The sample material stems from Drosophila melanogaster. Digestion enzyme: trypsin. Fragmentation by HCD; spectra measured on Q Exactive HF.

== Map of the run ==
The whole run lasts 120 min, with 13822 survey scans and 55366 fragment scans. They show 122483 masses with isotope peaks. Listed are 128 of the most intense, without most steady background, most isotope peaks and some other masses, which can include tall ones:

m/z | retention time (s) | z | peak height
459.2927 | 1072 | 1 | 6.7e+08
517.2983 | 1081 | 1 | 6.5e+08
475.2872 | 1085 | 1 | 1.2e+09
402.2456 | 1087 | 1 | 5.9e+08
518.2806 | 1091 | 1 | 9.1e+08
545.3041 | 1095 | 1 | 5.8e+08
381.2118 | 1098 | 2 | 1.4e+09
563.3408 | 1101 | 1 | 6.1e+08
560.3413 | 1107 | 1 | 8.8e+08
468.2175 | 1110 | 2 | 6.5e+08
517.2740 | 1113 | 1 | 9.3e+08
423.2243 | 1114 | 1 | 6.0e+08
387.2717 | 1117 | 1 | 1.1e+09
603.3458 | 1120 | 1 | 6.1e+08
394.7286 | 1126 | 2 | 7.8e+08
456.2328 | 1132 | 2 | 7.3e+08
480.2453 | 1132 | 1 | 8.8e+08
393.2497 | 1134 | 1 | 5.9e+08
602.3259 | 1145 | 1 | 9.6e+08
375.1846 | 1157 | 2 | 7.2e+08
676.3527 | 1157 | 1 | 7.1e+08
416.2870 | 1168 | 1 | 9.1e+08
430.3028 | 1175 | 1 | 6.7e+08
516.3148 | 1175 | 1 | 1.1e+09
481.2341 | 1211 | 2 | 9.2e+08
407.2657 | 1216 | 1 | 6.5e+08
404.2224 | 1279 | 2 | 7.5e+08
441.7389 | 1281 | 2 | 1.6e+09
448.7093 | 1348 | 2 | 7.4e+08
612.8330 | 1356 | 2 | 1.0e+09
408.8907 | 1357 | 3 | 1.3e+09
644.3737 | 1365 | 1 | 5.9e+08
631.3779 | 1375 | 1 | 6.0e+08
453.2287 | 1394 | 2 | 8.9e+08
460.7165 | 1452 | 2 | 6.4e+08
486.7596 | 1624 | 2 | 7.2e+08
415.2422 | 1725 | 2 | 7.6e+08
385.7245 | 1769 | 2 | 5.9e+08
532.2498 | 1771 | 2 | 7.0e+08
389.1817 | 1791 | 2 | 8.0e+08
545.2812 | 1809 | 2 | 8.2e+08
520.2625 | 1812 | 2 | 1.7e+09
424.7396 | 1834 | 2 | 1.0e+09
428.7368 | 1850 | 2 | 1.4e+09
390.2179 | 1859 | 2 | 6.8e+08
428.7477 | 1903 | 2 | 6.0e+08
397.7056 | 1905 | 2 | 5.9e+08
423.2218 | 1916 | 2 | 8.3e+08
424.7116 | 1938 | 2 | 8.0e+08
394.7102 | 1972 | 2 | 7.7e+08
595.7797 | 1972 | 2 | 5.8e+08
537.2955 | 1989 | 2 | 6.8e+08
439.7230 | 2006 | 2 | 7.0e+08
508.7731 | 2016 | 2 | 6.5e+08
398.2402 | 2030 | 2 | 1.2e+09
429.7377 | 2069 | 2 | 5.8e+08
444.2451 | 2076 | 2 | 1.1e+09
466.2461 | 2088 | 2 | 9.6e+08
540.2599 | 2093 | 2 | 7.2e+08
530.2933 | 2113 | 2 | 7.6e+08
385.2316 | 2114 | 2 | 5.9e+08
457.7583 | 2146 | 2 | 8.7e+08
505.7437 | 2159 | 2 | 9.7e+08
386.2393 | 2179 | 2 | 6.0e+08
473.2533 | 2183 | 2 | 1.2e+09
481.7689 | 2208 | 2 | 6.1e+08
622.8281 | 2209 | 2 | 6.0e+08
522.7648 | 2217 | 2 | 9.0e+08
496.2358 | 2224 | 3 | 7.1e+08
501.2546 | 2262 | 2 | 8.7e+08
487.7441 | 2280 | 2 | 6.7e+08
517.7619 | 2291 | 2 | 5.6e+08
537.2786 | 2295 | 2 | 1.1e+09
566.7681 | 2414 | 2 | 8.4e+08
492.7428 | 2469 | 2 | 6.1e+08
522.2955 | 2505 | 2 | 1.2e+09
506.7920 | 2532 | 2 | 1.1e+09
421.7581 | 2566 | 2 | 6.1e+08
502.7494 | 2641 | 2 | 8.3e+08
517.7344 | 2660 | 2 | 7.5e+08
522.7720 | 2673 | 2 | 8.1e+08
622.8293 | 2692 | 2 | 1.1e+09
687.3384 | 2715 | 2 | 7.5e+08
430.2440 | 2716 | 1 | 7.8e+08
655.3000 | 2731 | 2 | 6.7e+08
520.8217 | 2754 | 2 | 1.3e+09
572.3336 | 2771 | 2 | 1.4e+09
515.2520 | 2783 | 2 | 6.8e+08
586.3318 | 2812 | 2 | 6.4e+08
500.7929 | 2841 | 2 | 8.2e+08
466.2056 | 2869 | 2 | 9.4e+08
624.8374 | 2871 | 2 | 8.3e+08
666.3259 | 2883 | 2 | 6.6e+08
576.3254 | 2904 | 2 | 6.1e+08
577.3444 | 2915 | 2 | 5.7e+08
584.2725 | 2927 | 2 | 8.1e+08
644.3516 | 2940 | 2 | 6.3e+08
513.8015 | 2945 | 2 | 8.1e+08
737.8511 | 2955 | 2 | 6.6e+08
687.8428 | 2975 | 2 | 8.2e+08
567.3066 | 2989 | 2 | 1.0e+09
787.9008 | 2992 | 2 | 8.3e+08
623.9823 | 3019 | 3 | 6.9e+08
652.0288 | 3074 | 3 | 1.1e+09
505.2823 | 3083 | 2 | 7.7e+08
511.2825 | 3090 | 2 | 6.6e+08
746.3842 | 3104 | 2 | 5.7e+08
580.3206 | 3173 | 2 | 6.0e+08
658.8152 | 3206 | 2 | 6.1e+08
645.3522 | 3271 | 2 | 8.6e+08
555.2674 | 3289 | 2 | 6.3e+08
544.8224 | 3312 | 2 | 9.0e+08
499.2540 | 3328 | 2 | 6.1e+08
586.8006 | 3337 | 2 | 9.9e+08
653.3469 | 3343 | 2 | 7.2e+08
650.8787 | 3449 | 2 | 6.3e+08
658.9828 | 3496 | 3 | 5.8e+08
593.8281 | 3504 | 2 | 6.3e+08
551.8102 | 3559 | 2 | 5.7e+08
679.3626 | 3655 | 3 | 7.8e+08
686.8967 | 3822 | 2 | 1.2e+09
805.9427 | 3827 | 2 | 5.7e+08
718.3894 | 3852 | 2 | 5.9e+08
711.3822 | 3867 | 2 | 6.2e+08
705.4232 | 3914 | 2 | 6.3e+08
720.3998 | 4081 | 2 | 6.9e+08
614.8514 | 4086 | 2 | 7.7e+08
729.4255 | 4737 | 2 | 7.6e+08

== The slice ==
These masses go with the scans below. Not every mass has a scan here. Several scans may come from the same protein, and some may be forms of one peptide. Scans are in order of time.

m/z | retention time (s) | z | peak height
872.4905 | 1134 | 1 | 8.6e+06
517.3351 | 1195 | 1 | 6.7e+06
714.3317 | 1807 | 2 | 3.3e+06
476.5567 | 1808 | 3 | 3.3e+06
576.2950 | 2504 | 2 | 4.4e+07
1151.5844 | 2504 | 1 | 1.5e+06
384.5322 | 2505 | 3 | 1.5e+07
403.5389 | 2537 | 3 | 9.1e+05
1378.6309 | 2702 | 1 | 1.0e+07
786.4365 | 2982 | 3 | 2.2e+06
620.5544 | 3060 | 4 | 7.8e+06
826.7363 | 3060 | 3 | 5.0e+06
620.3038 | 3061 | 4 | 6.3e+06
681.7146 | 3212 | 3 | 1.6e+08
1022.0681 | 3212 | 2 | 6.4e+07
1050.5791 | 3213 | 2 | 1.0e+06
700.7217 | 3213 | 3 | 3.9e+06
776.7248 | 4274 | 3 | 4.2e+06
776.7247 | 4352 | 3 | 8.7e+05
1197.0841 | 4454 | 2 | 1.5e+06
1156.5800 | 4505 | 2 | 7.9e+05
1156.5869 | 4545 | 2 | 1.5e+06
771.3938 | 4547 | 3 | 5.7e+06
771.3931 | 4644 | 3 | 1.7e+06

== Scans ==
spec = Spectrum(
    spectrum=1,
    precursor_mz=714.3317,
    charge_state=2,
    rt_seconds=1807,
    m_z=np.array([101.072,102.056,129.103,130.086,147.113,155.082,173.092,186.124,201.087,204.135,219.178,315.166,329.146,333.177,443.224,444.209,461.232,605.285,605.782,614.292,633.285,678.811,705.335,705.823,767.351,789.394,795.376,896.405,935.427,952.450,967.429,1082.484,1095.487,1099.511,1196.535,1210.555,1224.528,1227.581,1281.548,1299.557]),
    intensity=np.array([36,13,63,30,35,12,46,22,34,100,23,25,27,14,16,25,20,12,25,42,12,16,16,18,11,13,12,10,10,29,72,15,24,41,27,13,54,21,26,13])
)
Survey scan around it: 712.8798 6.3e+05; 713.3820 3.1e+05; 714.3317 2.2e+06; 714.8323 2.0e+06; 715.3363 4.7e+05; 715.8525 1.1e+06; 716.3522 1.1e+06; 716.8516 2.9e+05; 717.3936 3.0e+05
Candidates, best first:
1. AEQFYRGDQEGK (prob. 99%)
From: 2-oxoglutarate dehydrogenase, mitochondrial (Ogdh1, A8JNU6)
Assignments: 101.072: imm(Q), 102.056: imm(E), 129.103: y1-18, 130.086: y1-17, 147.113: y1, 173.092: a2, 186.124: y2-18, 201.087: b2, 204.135: y2, 315.166: y3-18, 329.146: b3, 333.177: y3, 443.224: y4-18, 444.209: y4-17, 461.232: y4, 605.285: y10-18^2+, 605.782: y10-17^2+, 614.292: y10^2+, 633.285: y6, 678.811: y11^2+, 705.823: precursor-17^2+, 795.376: b6, 935.427: y8-17, 952.450: y8, 967.429: b8, 1082.484: y9-17, 1095.487: b9, 1099.511: y9, 1196.535: a10, 1210.555: y10-17, 1224.528: b10, 1227.581: y10, 1281.548: b11

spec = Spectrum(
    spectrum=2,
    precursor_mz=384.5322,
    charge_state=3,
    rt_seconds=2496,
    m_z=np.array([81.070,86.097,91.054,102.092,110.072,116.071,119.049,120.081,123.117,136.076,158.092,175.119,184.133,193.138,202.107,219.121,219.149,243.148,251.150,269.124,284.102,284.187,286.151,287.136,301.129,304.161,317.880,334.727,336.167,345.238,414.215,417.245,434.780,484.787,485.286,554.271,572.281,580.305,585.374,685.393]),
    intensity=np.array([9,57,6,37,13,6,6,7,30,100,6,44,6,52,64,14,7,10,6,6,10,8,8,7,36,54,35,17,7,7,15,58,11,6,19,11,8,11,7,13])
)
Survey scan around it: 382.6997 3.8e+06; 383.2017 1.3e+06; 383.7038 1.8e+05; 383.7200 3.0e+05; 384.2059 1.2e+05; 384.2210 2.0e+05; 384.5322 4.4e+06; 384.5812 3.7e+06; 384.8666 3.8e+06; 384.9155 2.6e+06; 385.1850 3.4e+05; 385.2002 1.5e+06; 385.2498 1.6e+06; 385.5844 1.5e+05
Candidates, best first:
1. YHLGTYIER (prob. 99%)
From: 2-oxoglutarate dehydrogenase, mitochondrial (Ogdh1, A8JNU6)
Assignments: 86.097: imm(L/I), 110.072: imm(H), 136.076: imm(Y), 158.092: y1-17, 175.119: y1, 251.150: internal HL, 286.151: y2-18, 287.136: y2-17, 301.129: b2, 304.161: y2, 414.215: b3, 417.245: y3, 554.271: b5-18, 572.281: b5, 580.305: y4

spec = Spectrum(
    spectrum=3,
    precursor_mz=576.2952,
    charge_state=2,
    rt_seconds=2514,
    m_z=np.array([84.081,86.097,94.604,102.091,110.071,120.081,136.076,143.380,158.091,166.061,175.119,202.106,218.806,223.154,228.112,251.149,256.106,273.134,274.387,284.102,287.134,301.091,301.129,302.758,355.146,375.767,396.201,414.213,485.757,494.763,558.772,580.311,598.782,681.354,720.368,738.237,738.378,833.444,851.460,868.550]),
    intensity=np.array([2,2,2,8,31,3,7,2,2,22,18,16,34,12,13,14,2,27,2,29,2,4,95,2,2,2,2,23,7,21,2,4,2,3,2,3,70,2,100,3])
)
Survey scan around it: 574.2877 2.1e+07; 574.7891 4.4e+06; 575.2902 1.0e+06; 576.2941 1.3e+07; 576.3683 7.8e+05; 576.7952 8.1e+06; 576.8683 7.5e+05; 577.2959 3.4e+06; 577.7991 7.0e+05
Same neutral mass as scan 2, at another charge and at about the same time. Recurring here: scan 2's b2, b3, y1 and y4.
Candidates, best first:
1. YHLGTYIER (prob. 99%)
From: 2-oxoglutarate dehydrogenase, mitochondrial (Ogdh1, A8JNU6)
Assignments: 86.097: imm(L/I), 110.071: imm(H), 136.076: imm(Y), 158.091: y1-17, 175.119: y1, 223.154: internal HL-28, 251.149: internal HL, 273.134: a2, 287.134: y2-17, 301.129: b2, 396.201: b3-18, 414.213: b3, 485.757: y8-18^2+, 494.763: y8^2+, 580.311: y4, 681.354: y5, 720.368: y6-18, 738.378: y6, 833.444: y7-18, 851.460: y7

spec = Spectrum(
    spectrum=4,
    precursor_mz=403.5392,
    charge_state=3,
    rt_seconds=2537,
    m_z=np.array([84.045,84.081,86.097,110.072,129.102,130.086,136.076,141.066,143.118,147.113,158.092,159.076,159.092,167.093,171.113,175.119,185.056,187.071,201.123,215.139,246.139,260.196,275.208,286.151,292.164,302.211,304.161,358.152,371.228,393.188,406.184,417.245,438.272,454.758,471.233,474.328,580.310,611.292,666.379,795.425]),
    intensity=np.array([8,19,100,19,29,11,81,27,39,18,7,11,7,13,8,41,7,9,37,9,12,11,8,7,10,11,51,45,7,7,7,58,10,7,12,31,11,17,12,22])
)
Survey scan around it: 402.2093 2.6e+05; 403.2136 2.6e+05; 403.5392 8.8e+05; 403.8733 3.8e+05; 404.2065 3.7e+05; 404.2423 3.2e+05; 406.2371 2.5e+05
Candidates, best first:
1. YH[Carbamidomethyl]LGTYIER (prob. 40%)
2. [Carbamidomethyl]-YHLGTYIER (prob. 30%)
Positional isomers that this scan does not fully resolve.
From: 2-oxoglutarate dehydrogenase, mitochondrial (Ogdh1, A8JNU6), if the peptide is right
Assignments, taking the likeliest candidate: 84.045: imm(E-18), 86.097: imm(L/I), 110.072: imm(H), 136.076: imm(Y), 141.066: internal GT-18, 143.118: internal LG-28, 158.092: y1-17, 159.076: internal GT, 171.113: internal LG, 175.119: y1, 286.151: y2-18, 304.161: y2, 358.152: b2, 417.245: y3, 471.233: b3, 580.310: y4, 611.292: b5-18

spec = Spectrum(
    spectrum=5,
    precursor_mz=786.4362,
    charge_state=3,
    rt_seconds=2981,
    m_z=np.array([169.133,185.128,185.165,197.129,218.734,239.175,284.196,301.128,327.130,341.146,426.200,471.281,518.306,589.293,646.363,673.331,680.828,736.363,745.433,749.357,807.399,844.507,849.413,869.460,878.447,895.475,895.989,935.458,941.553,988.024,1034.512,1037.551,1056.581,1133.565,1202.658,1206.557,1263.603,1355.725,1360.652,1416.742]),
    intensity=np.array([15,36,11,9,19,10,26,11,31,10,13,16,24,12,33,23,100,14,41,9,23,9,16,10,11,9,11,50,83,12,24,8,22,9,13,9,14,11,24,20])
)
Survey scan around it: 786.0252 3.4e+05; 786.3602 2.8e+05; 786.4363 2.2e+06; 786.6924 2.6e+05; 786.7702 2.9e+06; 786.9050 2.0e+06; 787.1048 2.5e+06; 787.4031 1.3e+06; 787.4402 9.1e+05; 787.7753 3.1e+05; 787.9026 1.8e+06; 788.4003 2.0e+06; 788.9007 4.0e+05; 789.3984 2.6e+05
Candidates, best first:
1. LAVVANPSHLEAVDPVVQGK[Carbamidomethyl]TR (prob. 70%)
From: 2-oxoglutarate dehydrogenase, mitochondrial (Ogdh1, A8JNU6), if the peptide is right
Assignments: 169.133: internal PV-28, 185.128: b2, 197.129: internal PV, 284.196: b3, 471.281: y8^2+, 518.306: y4, 646.363: y5, 745.433: y6, 844.507: y7, 895.475: y16^2+, 941.553: y8, 988.024: y18^2+, 1037.551: y19^2+, 1056.581: y9, 1202.658: b12, 1355.725: y12, 1416.742: b14

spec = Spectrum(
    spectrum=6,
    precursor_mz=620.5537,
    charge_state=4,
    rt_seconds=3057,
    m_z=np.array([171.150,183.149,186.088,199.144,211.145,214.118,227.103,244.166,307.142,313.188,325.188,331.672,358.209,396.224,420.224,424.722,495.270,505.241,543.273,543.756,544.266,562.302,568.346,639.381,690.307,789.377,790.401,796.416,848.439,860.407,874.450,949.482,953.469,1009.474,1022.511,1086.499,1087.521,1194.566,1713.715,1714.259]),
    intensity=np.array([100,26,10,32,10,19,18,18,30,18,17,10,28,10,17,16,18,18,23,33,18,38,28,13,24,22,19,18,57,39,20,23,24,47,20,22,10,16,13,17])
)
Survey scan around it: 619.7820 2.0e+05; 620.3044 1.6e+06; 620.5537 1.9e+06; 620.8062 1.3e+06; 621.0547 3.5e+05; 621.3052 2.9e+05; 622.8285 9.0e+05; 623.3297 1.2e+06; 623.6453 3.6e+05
Candidates, best first:
1. VVNAPIFHVNADDPEAVM[Oxidation]HVC[Carbamidomethyl]K at M+1 (prob. 85%)
From: 2-oxoglutarate dehydrogenase, mitochondrial (Ogdh1, A8JNU6)
Assignments: 171.150: a2, 199.144: b2, 307.142: y2, 313.188: b3, 396.224: internal NAPI, 495.270: internal PIFH, 543.273: y4, 543.756: y9^2+, 690.307: y5, 789.377: y6, 796.416: y7-64, 860.407: y7, 1022.511: y9-64, 1086.499: y9

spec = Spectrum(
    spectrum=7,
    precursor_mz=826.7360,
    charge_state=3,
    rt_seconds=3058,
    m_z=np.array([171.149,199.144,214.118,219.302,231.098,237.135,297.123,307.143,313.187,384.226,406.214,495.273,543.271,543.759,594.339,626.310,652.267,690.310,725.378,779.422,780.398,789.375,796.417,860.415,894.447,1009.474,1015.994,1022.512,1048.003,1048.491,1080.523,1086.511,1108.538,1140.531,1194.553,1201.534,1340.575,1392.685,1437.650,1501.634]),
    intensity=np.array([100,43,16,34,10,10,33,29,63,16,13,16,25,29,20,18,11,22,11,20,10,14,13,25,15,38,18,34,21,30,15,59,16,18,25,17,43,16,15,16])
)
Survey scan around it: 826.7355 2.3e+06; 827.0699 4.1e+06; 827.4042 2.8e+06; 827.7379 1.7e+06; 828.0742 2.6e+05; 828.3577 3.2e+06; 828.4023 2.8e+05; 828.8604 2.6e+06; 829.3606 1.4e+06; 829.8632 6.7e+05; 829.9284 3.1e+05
Candidates, best first:
1. VVNAPIFHVNADDPEAVM[Oxidation]HVC[Carbamidomethyl]K (prob. 99%)
From: 2-oxoglutarate dehydrogenase, mitochondrial (Ogdh1, A8JNU6)
Assignments: 171.149: a2, 199.144: b2, 214.118: internal VN, 237.135: internal HV, 307.143: y2, 313.187: b3, 384.226: b4, 406.214: y3, 495.273: internal PIFH, 543.271: y4, 543.759: y9^2+, 594.339: internal PIFHV, 626.310: y5-64, 690.310: y5, 725.378: y6-64, 789.375: y6, 796.417: y7-64, 860.415: y7, 1015.994: y18-64^2+, 1022.512: y9-64, 1048.003: y18^2+, 1086.511: y9, 1108.538: y20-64^2+, 1140.531: y20^2+, 1201.534: y10, 1392.685: b13, 1437.650: y13-64, 1501.634: y13

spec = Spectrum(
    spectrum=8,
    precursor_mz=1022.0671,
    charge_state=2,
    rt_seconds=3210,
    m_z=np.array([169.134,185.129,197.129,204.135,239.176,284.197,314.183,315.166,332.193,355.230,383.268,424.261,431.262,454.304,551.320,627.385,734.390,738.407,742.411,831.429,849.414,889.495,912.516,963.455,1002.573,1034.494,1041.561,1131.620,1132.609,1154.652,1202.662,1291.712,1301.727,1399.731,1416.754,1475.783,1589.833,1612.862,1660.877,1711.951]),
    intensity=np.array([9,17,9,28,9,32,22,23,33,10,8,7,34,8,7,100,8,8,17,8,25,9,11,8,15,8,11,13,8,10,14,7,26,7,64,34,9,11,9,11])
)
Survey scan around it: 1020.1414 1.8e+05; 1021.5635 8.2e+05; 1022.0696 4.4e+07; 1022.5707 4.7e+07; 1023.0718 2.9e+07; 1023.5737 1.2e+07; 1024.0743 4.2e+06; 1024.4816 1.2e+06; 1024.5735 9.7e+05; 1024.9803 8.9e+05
Candidates, best first:
1. LAVVANPSHLEAVDPVVQGK (prob. 99%)
From: 2-oxoglutarate dehydrogenase, mitochondrial (Ogdh1, A8JNU6)
Assignments: 169.134: internal PV-28, 185.129: b2, 197.129: internal PV, 204.135: y2, 284.197: b3, 314.183: y3-18, 315.166: y3-17, 332.193: y3, 383.268: b4, 431.262: y4, 454.304: b5, 551.320: b6-17, 627.385: y6, 738.407: y14^2+, 742.411: y7, 889.495: b9, 912.516: y9, 1002.573: b10, 1041.561: y10, 1131.620: b11, 1154.652: y11, 1202.662: b12, 1291.712: y12, 1301.727: b13, 1399.731: b14-17, 1416.754: b14, 1475.783: y14, 1589.833: y15, 1612.862: b16, 1660.877: y16, 1711.951: b17

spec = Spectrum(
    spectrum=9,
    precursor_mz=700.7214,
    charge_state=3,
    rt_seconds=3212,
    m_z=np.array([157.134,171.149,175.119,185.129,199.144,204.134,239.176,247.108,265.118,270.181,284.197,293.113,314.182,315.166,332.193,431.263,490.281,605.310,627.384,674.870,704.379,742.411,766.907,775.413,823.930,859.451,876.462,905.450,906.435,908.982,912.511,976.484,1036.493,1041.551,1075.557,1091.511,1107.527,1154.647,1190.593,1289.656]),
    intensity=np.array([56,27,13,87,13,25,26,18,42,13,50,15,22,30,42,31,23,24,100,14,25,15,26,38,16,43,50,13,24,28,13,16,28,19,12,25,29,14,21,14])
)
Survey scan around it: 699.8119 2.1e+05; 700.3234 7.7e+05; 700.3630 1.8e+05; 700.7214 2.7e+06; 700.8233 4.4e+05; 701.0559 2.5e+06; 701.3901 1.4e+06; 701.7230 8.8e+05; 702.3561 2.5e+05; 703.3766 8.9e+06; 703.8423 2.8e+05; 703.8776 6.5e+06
Against scan 8, this peptide measures about 57.02 Da heavier. Shared peaks include that scan's y2, y3, y4, y6, y7, y9, y10 and y11. Shifted by that mass, divided by the ion's charge: scan 8's y14^2+ to 766.907.
Candidates, best first:
1. LAVVANPSH[Carbamidomethyl]LEAVDPVVQGK (prob. 90%)
From: 2-oxoglutarate dehydrogenase, mitochondrial (Ogdh1, A8JNU6)
Assignments: 157.134: a2, 171.149: internal VV-28, 185.129: b2, 199.144: internal VV, 204.134: y2, 270.181: internal AVV, 284.197: b3, 314.182: y3-18, 315.166: y3-17, 332.193: y3, 431.263: y4, 627.384: y6, 674.870: y12^2+, 742.411: y7, 766.907: y14^2+, 823.930: y15^2+, 859.451: y16^2+, 908.982: y17^2+, 912.511: y9, 1041.551: y10, 1154.647: y11

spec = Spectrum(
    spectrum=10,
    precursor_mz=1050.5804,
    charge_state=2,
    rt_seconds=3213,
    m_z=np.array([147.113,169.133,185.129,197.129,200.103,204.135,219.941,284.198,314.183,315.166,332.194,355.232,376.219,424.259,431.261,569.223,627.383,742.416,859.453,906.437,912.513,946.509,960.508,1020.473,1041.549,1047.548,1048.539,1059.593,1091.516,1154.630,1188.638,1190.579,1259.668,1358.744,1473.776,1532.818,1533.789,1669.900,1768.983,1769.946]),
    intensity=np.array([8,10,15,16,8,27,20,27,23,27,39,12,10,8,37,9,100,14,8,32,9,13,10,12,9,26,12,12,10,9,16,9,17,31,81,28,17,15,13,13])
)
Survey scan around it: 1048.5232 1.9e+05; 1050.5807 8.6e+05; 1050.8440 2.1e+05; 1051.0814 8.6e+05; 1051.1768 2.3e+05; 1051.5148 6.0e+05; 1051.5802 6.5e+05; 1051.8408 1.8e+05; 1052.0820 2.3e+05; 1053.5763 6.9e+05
The same neutral mass as scan 9, at another charge and at about the same time. The peaks in common include scan 9's y3, y4, y6, y7, y9, y10, y11 and y16^2+.
Candidates, best first:
1. LAVVANPSH[Carbamidomethyl]LEAVDPVVQGK (prob. 70%)
From: 2-oxoglutarate dehydrogenase, mitochondrial (Ogdh1, A8JNU6), if the peptide is right
Assignments: 147.113: y1, 169.133: internal PV-28, 185.129: b2, 197.129: internal PV, 204.135: y2, 284.198: b3, 314.183: y3-18, 315.166: y3-17, 332.194: y3, 424.259: internal PVVQ, 431.261: y4, 627.383: y6, 742.416: y7, 859.453: y16^2+, 912.513: y9, 946.509: b9, 1041.549: y10, 1059.593: b10, 1154.630: y11, 1188.638: b11, 1259.668: b12, 1358.744: b13, 1473.776: b14, 1532.818: y14, 1669.900: b16, 1768.983: b17

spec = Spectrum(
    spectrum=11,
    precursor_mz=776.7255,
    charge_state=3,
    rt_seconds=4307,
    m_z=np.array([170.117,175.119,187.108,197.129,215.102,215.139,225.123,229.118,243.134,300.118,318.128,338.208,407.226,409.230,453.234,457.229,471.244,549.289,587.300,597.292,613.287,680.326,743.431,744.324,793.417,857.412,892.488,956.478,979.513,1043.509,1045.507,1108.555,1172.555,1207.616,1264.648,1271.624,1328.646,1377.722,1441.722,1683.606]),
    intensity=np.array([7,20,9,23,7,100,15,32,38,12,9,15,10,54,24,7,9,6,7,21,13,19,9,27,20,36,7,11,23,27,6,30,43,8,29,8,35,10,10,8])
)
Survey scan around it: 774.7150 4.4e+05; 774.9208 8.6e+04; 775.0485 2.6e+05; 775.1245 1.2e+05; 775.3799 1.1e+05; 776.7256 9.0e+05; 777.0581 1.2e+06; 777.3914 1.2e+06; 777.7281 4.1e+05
Candidates, best first:
1. EIIDVSTELGVESVIMGM[Oxidation]PHR (prob. 50%)
2. EIIDVSTELGVESVIM[Oxidation]GMPHR (prob. 45%)
Positional isomers that this scan does not fully resolve.
From: 2-oxoglutarate dehydrogenase, mitochondrial (Ogdh1, A8JNU6)
Assignments, taking the likeliest candidate: 175.119: y1, 187.108: internal VS, 215.102: internal DV, 215.139: a2, 225.123: b2-18, 229.118: internal ID, 243.134: b2, 300.118: internal STE-18, 318.128: internal STE, 338.208: b3-18, 409.230: y3, 453.234: b4-18, 471.244: b4, 549.289: y5-64, 613.287: y5, 680.326: y6-64, 744.324: y6, 793.417: y7-64, 857.412: y7, 892.488: y8-64, 956.478: y8, 979.513: y9-64, 1043.509: y9, 1108.555: y10-64, 1172.555: y10, 1264.648: y12-64, 1271.624: y11, 1328.646: y12, 1377.722: y13-64, 1441.722: y13

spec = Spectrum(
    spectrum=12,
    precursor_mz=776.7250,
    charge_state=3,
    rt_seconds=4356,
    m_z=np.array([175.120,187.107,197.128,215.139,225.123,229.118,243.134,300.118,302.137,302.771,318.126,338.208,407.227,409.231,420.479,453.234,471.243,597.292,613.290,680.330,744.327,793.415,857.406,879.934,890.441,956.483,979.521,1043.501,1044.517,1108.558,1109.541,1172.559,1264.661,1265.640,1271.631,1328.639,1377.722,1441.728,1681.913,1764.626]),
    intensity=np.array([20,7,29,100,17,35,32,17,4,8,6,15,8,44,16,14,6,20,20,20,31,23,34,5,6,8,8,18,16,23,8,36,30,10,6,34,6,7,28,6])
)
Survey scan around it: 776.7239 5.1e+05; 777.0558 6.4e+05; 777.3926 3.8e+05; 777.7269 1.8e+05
Candidates, best first:
1. EIIDVSTELGVESVIM[Oxidation]GMPHR (prob. 60%)
2. EIIDVSTELGVESVIMGM[Oxidation]PHR (prob. 40%)
Positional isomers that this scan does not fully resolve.
From: 2-oxoglutarate dehydrogenase, mitochondrial (Ogdh1, A8JNU6)
Assignments, taking the likeliest candidate: 175.120: y1, 187.107: internal VS, 215.139: a2, 225.123: b2-18, 229.118: internal ID, 243.134: b2, 302.137: internal DVS, 338.208: b3-18, 409.231: y3, 453.234: b4-18, 471.243: b4, 597.292: y5, 680.330: y6-64, 744.327: y6, 793.415: y7-64, 857.406: y7, 879.934: y16^2+, 956.483: y8, 1043.501: y9, 1108.558: y10-64, 1172.559: y10, 1271.631: y11, 1328.639: y12, 1377.722: y13-64, 1441.728: y13

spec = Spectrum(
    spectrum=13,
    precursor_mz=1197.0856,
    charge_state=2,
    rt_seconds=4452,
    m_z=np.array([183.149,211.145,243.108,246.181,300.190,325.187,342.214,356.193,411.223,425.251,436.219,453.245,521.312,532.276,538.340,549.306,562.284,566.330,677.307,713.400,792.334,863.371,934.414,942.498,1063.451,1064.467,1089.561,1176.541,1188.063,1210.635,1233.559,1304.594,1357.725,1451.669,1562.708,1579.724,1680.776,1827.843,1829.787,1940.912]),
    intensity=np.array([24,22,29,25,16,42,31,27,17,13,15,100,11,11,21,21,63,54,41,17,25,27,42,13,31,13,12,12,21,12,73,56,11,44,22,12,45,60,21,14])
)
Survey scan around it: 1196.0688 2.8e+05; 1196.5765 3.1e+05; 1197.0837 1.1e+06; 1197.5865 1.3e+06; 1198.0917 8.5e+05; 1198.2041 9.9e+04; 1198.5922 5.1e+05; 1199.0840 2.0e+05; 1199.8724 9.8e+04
Candidates, best first:
1. PLNQIFTQFAGLEAADDGSGDVK (prob. 99%)
From: 2-oxoglutarate dehydrogenase, mitochondrial (Ogdh1, A8JNU6)
Assignments: 183.149: a2, 211.145: b2, 243.108: internal NQ, 246.181: y2, 325.187: b3, 356.193: internal LNQ, 425.251: a4, 436.219: b4-17, 453.245: b4, 549.306: b5-17, 562.284: y6, 566.330: b5, 677.307: y7, 713.400: b6, 792.334: y8, 863.371: y9, 934.414: y10, 942.498: b8, 1063.451: y11, 1089.561: b9, 1176.541: y12, 1188.063: precursor-18^2+, 1233.559: y13, 1304.594: y14, 1451.669: y15, 1562.708: y16-17, 1579.724: y16, 1680.776: y17, 1827.843: y18, 1940.912: y19

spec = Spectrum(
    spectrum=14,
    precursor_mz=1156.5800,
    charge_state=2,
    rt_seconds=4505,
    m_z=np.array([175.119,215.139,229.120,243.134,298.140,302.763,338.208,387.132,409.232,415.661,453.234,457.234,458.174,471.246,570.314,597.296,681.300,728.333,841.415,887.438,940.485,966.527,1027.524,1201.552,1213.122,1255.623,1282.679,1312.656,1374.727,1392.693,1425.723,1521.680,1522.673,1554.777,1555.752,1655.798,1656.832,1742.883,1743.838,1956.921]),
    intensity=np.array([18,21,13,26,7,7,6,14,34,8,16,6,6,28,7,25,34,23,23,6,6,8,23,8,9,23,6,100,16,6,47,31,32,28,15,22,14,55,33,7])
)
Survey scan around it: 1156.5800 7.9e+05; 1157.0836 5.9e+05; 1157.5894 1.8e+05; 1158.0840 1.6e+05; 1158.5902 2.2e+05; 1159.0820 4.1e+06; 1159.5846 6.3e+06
Candidates, best first:
1. EIIDVSTELGVESVIMGMPHR (prob. 99%)
From: 2-oxoglutarate dehydrogenase, mitochondrial (Ogdh1, A8JNU6)
Assignments: 175.119: y1, 215.139: a2, 229.120: internal ID, 243.134: b2, 338.208: b3-18, 409.232: y3, 453.234: b4-18, 471.246: b4, 570.314: b5, 597.296: y5, 728.333: y6, 841.415: y7, 887.438: b8, 940.485: y8, 1027.524: y9, 1255.623: y11, 1312.656: y12, 1425.723: y13, 1554.777: y14, 1655.798: y15, 1742.883: y16, 1956.921: y18

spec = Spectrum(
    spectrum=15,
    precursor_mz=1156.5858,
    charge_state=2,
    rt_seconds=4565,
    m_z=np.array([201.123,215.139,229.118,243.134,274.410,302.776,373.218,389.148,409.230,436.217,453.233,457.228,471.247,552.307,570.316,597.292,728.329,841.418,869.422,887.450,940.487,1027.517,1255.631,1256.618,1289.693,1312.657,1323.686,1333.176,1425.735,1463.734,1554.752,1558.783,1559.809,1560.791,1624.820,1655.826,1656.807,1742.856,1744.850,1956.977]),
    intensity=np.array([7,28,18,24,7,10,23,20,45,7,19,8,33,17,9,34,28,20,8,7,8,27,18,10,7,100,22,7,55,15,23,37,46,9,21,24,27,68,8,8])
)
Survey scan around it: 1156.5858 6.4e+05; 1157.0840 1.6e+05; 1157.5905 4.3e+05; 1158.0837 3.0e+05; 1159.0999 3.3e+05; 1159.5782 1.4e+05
The same precursor as scan 14. Recurring here: scan 14's y7, y8, y9, y11, y12, y13, y15 and y16.
Candidates, best first:
1. EIIDVSTELGVESVIMGMPHR (prob. 99%)
From: 2-oxoglutarate dehydrogenase, mitochondrial (Ogdh1, A8JNU6)
Assignments: 201.123: internal ID-28, 215.139: a2, 229.118: internal ID, 243.134: b2, 409.230: y3, 453.233: b4-18, 471.247: b4, 552.307: b5-18, 570.316: b5, 597.292: y5, 728.329: y6, 841.418: y7, 869.422: b8-18, 940.487: y8, 1027.517: y9, 1255.631: y11, 1312.657: y12, 1425.735: y13, 1655.826: y15, 1742.856: y16, 1956.977: y18

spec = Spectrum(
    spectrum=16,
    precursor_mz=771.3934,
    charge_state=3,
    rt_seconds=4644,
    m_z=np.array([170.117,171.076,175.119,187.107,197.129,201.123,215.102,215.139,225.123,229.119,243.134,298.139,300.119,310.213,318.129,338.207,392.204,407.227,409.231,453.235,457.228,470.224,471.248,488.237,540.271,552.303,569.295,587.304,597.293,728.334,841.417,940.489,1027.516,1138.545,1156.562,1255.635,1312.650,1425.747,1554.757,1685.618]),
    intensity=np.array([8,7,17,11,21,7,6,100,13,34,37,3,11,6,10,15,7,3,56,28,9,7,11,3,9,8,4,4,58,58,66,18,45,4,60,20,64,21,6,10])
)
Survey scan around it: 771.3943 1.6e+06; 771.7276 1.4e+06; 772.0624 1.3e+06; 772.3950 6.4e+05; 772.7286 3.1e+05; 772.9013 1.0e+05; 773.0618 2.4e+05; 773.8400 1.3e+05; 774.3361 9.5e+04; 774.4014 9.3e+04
Same neutral mass as scan 15, at another charge. The peaks in common include scan 15's y5, y6, y7, y8, y9, y11, y12 and y13.
Candidates, best first:
1. EIIDVSTELGVESVIMGMPHR (prob. 99%)
From: 2-oxoglutarate dehydrogenase, mitochondrial (Ogdh1, A8JNU6)
Assignments: 175.119: y1, 187.107: internal VS, 201.123: internal ID-28, 215.102: internal DV, 215.139: a2, 225.123: b2-18, 229.119: internal ID, 243.134: b2, 300.119: internal STE-18, 318.129: internal STE, 338.207: b3-18, 392.204: y3-17, 409.231: y3, 453.235: b4-18, 471.248: b4, 540.271: y4, 552.303: b5-18, 597.293: y5, 728.334: y6, 841.417: y7, 940.489: y8, 1027.516: y9, 1138.545: y10-18, 1156.562: y10, 1255.635: y11, 1312.650: y12, 1425.747: y13

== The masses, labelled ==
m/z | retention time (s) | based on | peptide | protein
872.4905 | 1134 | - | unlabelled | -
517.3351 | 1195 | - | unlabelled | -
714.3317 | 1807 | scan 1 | AEQFYRGDQEGK | Ogdh1
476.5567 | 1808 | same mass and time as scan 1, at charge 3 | AEQFYRGDQEGK | Ogdh1
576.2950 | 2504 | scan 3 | YHLGTYIER | Ogdh1
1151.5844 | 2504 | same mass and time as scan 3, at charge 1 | YHLGTYIER | Ogdh1
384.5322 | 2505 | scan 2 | YHLGTYIER | Ogdh1
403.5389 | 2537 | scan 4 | YH[Carbamidomethyl]LGTYIER (only a guess) | Ogdh1, if the peptide is right
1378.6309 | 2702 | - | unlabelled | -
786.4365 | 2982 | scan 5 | LAVVANPSHLEAVDPVVQGK[Carbamidomethyl]TR (uncertain) | Ogdh1, if the peptide is right
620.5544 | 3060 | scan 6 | VVNAPIFHVNADDPEAVM[Oxidation]HVC[Carbamidomethyl]K at M+1 | Ogdh1
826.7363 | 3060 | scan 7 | VVNAPIFHVNADDPEAVM[Oxidation]HVC[Carbamidomethyl]K | Ogdh1
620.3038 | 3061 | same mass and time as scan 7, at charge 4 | VVNAPIFHVNADDPEAVM[Oxidation]HVC[Carbamidomethyl]K | Ogdh1
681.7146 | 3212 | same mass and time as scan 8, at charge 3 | LAVVANPSHLEAVDPVVQGK | Ogdh1
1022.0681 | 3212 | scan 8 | LAVVANPSHLEAVDPVVQGK | Ogdh1
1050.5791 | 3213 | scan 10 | LAVVANPSH[Carbamidomethyl]LEAVDPVVQGK (uncertain) | Ogdh1, if the peptide is right
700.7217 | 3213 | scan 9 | LAVVANPSH[Carbamidomethyl]LEAVDPVVQGK | Ogdh1
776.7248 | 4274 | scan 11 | EIIDVSTELGVESVIMGM[Oxidation]PHR (site uncertain) | Ogdh1
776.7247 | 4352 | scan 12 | EIIDVSTELGVESVIM[Oxidation]GMPHR (site uncertain) | Ogdh1
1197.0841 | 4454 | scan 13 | PLNQIFTQFAGLEAADDGSGDVK | Ogdh1
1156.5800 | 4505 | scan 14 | EIIDVSTELGVESVIMGMPHR | Ogdh1
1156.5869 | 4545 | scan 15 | EIIDVSTELGVESVIMGMPHR | Ogdh1
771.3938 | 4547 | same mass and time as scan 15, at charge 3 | EIIDVSTELGVESVIMGMPHR | Ogdh1
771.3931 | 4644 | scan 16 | EIIDVSTELGVESVIMGMPHR | Ogdh1

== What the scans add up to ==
- Scans 1, 2, 3, 6, 7, 8, 9, 11, 12, 13, 14, 15 and 16: 6 peptides of 2-oxoglutarate dehydrogenase, mitochondrial (Ogdh1, A8JNU6). These scans cover residues 287-307, 320-351, 362-381, 384-395 and 461-482 of its 1105 residues. Scans 4, 5 and 10 may belong here too.